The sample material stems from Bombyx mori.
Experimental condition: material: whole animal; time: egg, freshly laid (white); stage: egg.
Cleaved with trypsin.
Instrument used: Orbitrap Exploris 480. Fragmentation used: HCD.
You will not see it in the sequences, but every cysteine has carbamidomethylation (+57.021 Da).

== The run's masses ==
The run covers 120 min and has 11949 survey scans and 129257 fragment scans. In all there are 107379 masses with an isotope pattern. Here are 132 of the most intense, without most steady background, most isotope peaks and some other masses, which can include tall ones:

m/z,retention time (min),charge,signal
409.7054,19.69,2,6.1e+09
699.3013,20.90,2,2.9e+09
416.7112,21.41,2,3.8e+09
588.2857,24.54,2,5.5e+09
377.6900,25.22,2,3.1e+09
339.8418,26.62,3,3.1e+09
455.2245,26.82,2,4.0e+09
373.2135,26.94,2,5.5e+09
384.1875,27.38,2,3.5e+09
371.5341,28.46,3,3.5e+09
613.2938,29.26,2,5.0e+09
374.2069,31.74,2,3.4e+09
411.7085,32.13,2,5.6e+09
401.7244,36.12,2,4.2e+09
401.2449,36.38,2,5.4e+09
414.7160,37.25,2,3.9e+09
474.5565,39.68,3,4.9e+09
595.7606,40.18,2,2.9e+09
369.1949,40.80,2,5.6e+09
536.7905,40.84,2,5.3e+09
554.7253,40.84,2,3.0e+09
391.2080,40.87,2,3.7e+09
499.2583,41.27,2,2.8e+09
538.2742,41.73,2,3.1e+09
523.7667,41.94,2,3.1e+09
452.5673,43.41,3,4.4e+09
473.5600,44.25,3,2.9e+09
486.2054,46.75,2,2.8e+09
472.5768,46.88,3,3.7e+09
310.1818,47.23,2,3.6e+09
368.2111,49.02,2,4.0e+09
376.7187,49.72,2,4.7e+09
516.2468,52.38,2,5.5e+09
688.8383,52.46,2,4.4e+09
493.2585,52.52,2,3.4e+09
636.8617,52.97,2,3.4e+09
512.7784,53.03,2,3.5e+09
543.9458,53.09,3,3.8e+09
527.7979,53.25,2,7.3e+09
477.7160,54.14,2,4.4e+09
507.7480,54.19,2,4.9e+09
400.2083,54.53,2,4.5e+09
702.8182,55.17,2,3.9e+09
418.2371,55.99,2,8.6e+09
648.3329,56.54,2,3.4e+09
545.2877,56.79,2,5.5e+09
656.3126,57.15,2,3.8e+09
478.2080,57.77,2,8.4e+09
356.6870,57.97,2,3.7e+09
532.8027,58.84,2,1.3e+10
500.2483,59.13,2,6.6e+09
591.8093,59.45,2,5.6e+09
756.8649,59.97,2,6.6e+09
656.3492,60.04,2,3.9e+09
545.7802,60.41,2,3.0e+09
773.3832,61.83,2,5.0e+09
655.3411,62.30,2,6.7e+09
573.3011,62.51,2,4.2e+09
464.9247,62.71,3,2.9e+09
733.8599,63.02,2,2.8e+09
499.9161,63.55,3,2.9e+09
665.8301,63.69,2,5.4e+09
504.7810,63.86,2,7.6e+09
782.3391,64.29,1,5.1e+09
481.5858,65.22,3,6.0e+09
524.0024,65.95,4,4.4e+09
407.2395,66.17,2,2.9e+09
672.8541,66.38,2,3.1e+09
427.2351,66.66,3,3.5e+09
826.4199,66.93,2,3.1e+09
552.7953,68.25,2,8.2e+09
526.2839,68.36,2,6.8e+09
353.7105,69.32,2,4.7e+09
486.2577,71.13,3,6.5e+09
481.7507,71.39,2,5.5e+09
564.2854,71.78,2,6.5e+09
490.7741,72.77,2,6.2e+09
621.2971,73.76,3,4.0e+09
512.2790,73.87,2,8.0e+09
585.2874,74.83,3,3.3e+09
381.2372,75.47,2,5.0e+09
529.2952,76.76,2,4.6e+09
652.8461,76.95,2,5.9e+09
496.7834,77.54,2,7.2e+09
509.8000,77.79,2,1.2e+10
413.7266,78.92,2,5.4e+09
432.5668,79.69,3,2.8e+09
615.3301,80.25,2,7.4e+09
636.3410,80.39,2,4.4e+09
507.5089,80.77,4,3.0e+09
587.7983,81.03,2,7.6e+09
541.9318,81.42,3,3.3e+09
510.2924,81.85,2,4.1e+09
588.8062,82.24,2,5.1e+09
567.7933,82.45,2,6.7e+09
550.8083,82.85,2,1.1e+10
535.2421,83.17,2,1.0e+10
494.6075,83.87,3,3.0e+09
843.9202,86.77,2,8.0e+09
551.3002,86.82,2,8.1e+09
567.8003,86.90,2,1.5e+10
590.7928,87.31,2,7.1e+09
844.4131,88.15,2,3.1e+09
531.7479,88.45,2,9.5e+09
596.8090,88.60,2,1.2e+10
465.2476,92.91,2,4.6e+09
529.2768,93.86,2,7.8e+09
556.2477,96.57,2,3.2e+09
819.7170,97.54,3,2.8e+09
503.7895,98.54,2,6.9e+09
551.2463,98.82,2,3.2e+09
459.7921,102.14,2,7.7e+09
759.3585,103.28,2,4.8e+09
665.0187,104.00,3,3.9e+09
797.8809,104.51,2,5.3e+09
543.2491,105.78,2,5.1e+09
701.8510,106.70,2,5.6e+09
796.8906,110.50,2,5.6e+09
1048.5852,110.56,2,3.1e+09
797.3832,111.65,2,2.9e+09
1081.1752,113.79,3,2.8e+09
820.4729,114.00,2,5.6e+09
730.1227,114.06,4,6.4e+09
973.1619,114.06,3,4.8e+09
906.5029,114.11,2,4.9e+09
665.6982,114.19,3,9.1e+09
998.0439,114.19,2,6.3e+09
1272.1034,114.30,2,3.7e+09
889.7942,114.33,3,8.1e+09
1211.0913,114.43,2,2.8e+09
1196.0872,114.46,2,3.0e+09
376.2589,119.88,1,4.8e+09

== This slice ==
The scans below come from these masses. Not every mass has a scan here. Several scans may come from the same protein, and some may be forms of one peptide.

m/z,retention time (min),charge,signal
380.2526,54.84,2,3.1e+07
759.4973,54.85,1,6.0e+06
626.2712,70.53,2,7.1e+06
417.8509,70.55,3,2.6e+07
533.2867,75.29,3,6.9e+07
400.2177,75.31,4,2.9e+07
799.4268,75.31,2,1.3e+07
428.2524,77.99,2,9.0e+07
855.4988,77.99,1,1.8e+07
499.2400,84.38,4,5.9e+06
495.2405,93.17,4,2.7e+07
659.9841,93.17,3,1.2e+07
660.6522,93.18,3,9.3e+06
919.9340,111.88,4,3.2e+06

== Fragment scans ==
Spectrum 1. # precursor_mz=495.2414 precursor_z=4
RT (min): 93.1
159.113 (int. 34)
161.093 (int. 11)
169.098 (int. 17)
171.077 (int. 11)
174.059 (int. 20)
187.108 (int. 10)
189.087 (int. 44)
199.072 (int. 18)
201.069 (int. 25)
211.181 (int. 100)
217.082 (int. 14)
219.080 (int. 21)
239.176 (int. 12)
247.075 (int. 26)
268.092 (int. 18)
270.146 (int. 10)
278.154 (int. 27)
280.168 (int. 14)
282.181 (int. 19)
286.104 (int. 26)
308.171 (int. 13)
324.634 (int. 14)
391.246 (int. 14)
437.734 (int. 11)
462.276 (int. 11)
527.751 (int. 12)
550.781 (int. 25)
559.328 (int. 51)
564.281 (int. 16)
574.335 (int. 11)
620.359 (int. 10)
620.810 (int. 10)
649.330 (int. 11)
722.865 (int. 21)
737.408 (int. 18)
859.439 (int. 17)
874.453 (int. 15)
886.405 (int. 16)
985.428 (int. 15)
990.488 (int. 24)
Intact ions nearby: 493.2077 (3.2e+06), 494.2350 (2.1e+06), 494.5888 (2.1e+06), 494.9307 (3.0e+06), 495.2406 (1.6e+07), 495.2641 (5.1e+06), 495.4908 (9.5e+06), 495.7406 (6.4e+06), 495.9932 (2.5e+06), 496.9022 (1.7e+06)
Fragment matches: 559.328 y5, 278.154 y2, 247.075 b2, 990.488 y8, 722.865 y12^2, 219.080 a2, 282.181 int PAL, 859.439 y7, 564.281 y9^2, 280.168 y5^2, 308.171 int GLH, 462.276 y4, 649.330 y11^2, 620.810 y10^2
Putative peptide: MDTSVFGLHMYHPALMK, probability 99%
Source protein: EGF-like domain-containing protein (692651, A0A8R2R6E2)

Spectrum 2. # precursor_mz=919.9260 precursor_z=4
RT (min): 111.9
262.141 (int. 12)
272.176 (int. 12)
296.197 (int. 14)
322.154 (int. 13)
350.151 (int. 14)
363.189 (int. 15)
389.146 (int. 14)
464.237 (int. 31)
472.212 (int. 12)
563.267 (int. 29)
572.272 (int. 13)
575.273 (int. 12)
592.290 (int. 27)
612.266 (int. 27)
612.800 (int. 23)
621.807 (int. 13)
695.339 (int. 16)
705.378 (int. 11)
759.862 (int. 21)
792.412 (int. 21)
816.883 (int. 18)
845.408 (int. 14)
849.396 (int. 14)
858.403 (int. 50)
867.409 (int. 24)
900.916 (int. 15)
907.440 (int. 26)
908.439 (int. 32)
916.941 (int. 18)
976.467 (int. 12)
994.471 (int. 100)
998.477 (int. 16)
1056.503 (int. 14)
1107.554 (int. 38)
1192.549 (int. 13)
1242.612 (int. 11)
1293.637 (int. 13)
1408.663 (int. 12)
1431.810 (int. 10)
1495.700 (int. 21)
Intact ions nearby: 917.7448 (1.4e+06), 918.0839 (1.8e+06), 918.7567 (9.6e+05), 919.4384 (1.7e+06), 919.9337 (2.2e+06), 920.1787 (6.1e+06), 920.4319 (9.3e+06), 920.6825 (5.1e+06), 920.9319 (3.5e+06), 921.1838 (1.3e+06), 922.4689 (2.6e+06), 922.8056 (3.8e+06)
Fragment matches: 994.471 y9, 858.403 b15-18^2, 1107.554 y10, 464.237 y4, 563.267 b10-18^2, 592.290 y5, 612.266 b5, 907.440 y8, 867.409 b15^2, 612.800 b11-18^2, 759.862 b13^2, 1495.700 y13, 792.412 y7, 916.941 b16^2, 816.883 b14^2, 998.477 b17^2, 695.339 b12^2, 363.189 y3, 350.151 int YW, 1056.503 b9, 389.146 int WSD, 621.807 b11^2, 1192.549 b20^2, 322.154 int YW-28, 1293.637 y11, 572.272 b10^2, 976.467 y9-18, 1408.663 y12, 472.212 b8^2, 262.141 y2, 575.273 y5-17, 1242.612 b11, 705.378 y6
Putative peptide: EAHHHPYAISVFENTVYWSDWISDSIQTTDK, probability 99%
Source protein: EGF-like domain-containing protein (692651, A0A8R2R6E2)

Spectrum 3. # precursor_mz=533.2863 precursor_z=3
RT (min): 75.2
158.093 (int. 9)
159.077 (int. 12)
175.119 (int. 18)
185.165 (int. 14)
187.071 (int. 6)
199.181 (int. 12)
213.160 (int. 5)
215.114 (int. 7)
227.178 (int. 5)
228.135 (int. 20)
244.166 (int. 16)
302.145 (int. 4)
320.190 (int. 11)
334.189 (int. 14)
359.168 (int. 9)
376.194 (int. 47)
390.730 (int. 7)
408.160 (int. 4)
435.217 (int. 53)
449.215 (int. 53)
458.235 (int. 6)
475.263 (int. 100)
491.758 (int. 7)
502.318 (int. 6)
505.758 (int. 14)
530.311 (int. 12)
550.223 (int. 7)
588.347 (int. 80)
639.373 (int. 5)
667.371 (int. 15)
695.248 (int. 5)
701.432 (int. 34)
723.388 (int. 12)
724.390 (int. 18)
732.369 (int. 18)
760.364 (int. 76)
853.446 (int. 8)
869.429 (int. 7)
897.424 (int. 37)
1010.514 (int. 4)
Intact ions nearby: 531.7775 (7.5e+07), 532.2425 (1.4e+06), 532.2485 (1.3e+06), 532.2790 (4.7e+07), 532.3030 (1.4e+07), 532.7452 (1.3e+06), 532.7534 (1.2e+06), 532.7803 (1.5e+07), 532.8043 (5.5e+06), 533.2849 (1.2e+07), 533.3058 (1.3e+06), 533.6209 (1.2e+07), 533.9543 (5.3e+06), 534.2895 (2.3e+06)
Fragment matches: 475.263 y5, 588.347 y6, 760.364 b6, 449.215 b7^2, 376.194 y4, 897.424 b7, 701.432 y7, 732.369 a6, 175.119 y1, 185.165 int IV-28, 505.758 b8^2, 530.311 int YRPL, 199.181 int LI-28, 359.168 y4-17, 158.093 y1-17, 550.223 b4, 869.429 a7, 215.114 y2-17, 458.235 y5-17, 227.178 int LI, 213.160 int IV, 302.145 y3-17, 1010.514 b8
Putative peptide: DDYRPLHLIVGSGR, probability 99%
Source protein: EGF-like domain-containing protein (692651, A0A8R2R6E2)

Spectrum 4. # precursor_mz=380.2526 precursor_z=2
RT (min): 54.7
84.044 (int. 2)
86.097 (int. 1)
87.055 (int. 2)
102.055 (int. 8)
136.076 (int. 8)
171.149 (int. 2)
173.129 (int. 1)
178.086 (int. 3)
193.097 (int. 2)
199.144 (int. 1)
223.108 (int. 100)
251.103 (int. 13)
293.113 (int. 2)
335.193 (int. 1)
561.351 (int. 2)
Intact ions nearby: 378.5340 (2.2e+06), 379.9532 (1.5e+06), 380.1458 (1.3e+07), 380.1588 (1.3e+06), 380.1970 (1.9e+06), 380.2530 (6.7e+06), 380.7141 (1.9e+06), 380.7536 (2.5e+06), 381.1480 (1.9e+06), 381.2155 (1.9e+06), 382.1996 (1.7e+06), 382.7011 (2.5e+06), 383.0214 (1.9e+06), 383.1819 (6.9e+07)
Fragment matches: 171.149 a2, 561.351 y5, 86.097 immonium L/I, 199.144 b2, 335.193 y3
Putative peptide: VVLLSTK, probability 85%
Source protein: EGF-like domain-containing protein (692651, A0A8R2R6E2)

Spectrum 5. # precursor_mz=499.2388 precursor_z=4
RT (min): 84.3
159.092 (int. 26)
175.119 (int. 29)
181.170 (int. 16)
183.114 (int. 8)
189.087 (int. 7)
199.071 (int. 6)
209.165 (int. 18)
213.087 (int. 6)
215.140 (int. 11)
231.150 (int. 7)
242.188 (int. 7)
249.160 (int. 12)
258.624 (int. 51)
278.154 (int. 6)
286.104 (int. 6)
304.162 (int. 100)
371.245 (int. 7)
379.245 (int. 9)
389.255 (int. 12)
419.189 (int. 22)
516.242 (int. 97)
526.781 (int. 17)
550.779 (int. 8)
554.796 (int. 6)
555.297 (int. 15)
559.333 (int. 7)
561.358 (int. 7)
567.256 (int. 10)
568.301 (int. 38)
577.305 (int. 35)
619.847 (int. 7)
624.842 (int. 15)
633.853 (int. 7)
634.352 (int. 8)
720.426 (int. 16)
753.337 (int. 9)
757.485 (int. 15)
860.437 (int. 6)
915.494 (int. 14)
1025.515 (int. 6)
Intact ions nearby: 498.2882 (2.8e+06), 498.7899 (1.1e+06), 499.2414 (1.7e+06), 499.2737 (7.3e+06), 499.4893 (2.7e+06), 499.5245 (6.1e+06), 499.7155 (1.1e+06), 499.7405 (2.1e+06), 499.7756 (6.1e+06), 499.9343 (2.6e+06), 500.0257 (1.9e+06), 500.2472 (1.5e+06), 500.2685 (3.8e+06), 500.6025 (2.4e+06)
Fragment matches: 559.333 y5, 278.154 y2
Putative peptide: MDTSVFGLHM[Oxidation]YHPALMK, probability 50%; else M[Oxidation]DTSVFGLHMYHPALMK, probability 10%
Positional isomers that this scan does not fully resolve.
Source protein: EGF-like domain-containing protein (692651, A0A8R2R6E2), if the peptide is right
Apparently also in the isolation window: KLFPDSNLHTIIVPDER [z=4] - 175.119 y1, 242.188 b2, 304.162 y2, 389.255 b3, 419.189 y3, 516.242 y4, 915.494 b8

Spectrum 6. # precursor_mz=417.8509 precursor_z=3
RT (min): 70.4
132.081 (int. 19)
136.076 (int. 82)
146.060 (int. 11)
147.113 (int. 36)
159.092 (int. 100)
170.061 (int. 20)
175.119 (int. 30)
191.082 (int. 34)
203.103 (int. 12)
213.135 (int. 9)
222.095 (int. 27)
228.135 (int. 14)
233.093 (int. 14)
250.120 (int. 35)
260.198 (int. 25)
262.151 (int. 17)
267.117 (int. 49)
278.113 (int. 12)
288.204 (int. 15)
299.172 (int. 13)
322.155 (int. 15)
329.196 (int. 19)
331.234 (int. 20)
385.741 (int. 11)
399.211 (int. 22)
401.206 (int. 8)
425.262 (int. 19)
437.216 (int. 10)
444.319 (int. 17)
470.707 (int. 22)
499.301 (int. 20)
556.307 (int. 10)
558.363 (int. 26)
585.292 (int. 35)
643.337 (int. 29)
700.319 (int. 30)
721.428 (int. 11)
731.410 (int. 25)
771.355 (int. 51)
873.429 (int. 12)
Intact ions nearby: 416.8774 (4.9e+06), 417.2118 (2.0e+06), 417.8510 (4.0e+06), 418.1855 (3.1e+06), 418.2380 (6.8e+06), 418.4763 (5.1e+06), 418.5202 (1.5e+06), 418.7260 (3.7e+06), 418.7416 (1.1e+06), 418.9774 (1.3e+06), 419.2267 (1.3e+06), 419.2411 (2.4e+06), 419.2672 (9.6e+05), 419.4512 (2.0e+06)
Fragment matches: 159.092 immonium W, 136.076 immonium Y, 771.355 y6, 267.117 a2, 585.292 y4, 700.319 y5, 175.119 y1, 470.707 y7-17^2, 399.211 y3, 262.151 y2
Putative peptide: MYWADWHSR, probability 99%
Source protein: EGF-like domain-containing protein (692651, A0A8R2R6E2)

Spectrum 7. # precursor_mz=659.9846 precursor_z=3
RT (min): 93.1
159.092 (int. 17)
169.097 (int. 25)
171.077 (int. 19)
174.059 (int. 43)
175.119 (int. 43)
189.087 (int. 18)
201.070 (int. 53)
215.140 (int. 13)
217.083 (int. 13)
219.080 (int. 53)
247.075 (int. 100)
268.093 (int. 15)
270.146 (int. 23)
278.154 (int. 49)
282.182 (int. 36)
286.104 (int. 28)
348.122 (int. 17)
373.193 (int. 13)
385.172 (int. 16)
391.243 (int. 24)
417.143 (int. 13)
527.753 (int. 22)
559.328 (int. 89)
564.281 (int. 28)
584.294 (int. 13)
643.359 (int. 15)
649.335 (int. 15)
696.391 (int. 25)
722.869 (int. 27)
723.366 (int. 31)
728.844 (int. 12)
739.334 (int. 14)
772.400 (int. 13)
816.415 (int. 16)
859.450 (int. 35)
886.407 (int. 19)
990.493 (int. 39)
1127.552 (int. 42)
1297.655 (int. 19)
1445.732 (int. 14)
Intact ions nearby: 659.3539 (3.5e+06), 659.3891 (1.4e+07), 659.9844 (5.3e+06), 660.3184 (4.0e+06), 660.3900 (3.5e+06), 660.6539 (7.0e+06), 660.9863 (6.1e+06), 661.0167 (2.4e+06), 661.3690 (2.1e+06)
Same neutral mass as scan 1, in a different charge state and at about the same time. Recurring here: scan 1's b2, y2, y5, y7, y8, y9^2, y11^2 and y12^2.
Fragment matches: 247.075 b2, 559.328 y5, 219.080 a2, 278.154 y2, 1127.552 y9, 990.493 y8, 282.182 int PAL, 859.450 y7, 723.366 y12^2+i, 564.281 y9^2, 722.869 y12^2, 169.097 int PA, 696.391 y6, 391.243 y3, 171.077 int TS-18, 1297.655 y11, 189.087 int TS, 348.122 b3, 649.335 y11^2, 417.143 b4-18, 217.083 int DT, 772.400 y13^2
Putative peptide: MDTSVFGLHMYHPALMK, probability 99%
Source protein: EGF-like domain-containing protein (692651, A0A8R2R6E2)

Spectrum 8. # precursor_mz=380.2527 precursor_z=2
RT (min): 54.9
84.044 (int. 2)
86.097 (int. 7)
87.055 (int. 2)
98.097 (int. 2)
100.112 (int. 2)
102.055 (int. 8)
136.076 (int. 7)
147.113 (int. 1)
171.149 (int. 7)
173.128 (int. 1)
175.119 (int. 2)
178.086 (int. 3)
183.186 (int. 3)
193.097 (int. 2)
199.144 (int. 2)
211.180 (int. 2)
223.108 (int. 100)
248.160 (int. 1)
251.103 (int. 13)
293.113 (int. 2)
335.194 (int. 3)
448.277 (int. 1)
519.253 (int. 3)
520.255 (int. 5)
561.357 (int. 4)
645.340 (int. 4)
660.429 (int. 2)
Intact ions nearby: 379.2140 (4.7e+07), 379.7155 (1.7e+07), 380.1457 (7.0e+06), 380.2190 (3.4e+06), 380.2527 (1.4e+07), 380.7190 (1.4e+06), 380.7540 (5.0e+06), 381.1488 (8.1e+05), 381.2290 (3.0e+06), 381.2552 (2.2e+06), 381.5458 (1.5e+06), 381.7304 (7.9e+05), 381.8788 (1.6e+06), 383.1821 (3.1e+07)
Same precursor as scan 4 and at about the same time. The peaks in common include scan 4's b2, y3 and y5.
Fragment matches: 86.097 immonium L/I, 171.149 a2, 561.357 y5, 335.194 y3, 199.144 b2, 660.429 y6, 248.160 y2, 448.277 y4, 147.113 y1
Putative peptide: VVLLSTK, probability 99%
Source protein: EGF-like domain-containing protein (692651, A0A8R2R6E2)

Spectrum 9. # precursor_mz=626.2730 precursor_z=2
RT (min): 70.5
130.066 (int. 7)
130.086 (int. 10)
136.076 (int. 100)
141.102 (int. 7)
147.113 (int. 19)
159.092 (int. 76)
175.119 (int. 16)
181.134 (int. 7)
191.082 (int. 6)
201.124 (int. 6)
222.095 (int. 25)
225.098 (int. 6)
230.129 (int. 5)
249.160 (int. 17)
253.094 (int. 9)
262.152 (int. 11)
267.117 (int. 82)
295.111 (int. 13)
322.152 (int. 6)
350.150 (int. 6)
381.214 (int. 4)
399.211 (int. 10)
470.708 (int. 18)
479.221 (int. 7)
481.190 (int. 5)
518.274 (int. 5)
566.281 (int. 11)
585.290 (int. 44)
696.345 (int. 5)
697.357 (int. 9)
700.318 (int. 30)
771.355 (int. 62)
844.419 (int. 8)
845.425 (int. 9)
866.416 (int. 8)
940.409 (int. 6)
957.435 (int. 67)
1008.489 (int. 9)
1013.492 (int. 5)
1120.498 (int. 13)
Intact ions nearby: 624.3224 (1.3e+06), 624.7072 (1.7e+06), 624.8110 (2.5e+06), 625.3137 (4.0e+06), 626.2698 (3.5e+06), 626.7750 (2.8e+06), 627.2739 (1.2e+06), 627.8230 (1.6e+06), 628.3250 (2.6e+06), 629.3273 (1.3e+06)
The same neutral mass as scan 6, in a different charge state and at about the same time. The peaks in common include scan 6's y1, y2, y3, y4, y5 and y6.
Fragment matches: 136.076 immonium Y, 267.117 a2, 159.092 immonium W, 957.435 y7, 771.355 y6, 585.290 y4, 700.318 y5, 470.708 y7-17^2, 175.119 y1, 295.111 b2, 1120.498 y8, 262.152 y2, 399.211 y3, 479.221 y7^2, 940.409 y7-17, 225.098 int HS, 350.150 int YW, 481.190 b3
Putative peptide: MYWADWHSR, probability 99%
Source protein: EGF-like domain-containing protein (692651, A0A8R2R6E2)

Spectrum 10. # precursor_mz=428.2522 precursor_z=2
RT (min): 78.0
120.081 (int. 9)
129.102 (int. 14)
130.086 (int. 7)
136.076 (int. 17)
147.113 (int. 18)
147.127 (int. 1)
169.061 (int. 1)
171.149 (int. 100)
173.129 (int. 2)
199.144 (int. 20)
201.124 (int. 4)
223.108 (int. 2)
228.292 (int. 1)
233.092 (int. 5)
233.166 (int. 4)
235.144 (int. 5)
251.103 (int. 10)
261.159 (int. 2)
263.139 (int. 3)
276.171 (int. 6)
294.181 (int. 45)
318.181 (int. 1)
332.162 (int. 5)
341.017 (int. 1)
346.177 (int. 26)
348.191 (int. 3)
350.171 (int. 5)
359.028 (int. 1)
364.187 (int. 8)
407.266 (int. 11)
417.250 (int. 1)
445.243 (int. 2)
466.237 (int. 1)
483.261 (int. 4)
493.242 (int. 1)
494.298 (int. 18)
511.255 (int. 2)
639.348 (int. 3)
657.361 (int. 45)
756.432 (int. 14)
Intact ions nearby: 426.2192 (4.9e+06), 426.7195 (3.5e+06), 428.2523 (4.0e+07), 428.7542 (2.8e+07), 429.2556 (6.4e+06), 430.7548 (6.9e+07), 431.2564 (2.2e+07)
Fragment matches: 171.149 a2, 294.181 y2, 657.361 y5, 346.177 int YSL-18, 199.144 b2, 147.113 y1, 494.298 y4, 136.076 immonium Y, 756.432 y6, 129.102 y1-18, 407.266 y3, 251.103 int YS, 120.081 immonium F, 364.187 int YSL, 130.086 y1-17, 276.171 y2-18, 233.092 int YS-18, 350.171 int VYS, 332.162 int VYS-18, 235.144 int VY-28, 233.166 int LF-28, 201.124 int SL, 263.139 int VY, 348.191 int SLF, 639.348 y5-18, 223.108 int YS-28, 173.129 int SL-28, 261.159 int LF, 511.255 int YSLF
Putative peptide: VVYSLFK, probability 99%
Source protein: EGF-like domain-containing protein (692651, A0A8R2R6E2)

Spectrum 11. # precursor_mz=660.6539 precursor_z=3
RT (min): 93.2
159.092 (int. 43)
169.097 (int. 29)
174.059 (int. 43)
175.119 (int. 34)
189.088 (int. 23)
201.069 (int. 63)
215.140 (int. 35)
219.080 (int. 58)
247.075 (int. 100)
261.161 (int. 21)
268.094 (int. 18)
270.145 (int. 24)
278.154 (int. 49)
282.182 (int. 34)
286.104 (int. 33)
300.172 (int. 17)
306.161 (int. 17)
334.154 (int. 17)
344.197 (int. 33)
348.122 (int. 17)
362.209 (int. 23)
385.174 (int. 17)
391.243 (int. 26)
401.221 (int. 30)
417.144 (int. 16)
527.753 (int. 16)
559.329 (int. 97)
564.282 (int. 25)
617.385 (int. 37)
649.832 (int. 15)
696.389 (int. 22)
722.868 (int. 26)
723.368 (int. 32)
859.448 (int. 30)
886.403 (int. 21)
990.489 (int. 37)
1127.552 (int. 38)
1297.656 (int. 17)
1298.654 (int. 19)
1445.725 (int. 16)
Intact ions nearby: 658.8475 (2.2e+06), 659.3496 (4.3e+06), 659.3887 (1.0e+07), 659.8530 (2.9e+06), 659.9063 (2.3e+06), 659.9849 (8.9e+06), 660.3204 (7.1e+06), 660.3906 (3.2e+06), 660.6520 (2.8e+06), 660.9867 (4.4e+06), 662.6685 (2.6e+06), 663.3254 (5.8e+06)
Fragment matches: 247.075 b2, 559.329 y5, 219.080 a2, 278.154 y2, 1127.552 y9, 990.489 y8, 282.182 int PAL, 723.368 y12^2+i, 859.448 y7, 169.097 int PA, 722.868 y12^2, 391.243 y3, 564.282 y9^2, 189.088 int TS, 696.389 y6, 1298.654 y11+i, 348.122 b3, 1297.656 y11, 417.144 b4-18
Putative peptide: MDTSVFGLHMYHPALMK via the M+2 peak, probability 99%
Source protein: EGF-like domain-containing protein (692651, A0A8R2R6E2)

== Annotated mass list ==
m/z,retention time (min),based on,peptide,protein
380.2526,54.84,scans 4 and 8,VVLLSTK,EGF-like domain-containing protein (A0A8R2R6E2)
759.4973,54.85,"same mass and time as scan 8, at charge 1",VVLLSTK,EGF-like domain-containing protein (A0A8R2R6E2)
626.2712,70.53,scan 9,MYWADWHSR,EGF-like domain-containing protein (A0A8R2R6E2)
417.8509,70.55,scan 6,MYWADWHSR,EGF-like domain-containing protein (A0A8R2R6E2)
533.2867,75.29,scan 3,DDYRPLHLIVGSGR,EGF-like domain-containing protein (A0A8R2R6E2)
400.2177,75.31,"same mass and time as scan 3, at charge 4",DDYRPLHLIVGSGR,EGF-like domain-containing protein (A0A8R2R6E2)
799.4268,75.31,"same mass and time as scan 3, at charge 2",DDYRPLHLIVGSGR,EGF-like domain-containing protein (A0A8R2R6E2)
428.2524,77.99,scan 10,VVYSLFK,EGF-like domain-containing protein (A0A8R2R6E2)
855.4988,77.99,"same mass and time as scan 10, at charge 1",VVYSLFK,EGF-like domain-containing protein (A0A8R2R6E2)
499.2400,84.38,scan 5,MDTSVFGLHM[Oxidation]YHPALMK (uncertain),"EGF-like domain-containing protein (A0A8R2R6E2), if the peptide is right"
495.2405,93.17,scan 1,MDTSVFGLHMYHPALMK,EGF-like domain-containing protein (A0A8R2R6E2)
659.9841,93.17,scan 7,MDTSVFGLHMYHPALMK,EGF-like domain-containing protein (A0A8R2R6E2)
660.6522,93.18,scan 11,MDTSVFGLHMYHPALMK via the M+2 peak,EGF-like domain-containing protein (A0A8R2R6E2)
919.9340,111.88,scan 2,EAHHHPYAISVFENTVYWSDWISDSIQTTDK,EGF-like domain-containing protein (A0A8R2R6E2)

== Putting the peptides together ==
- Scans 1, 2, 3, 4, 6, 7, 8, 9, 10 and 11: 6 peptides of EGF-like domain-containing protein (692651, A0A8R2R6E2). These scans cover residues 435-443, 488-532, 545-561 and 603-616 of its 2208 residues. Scan 5 may belong here too.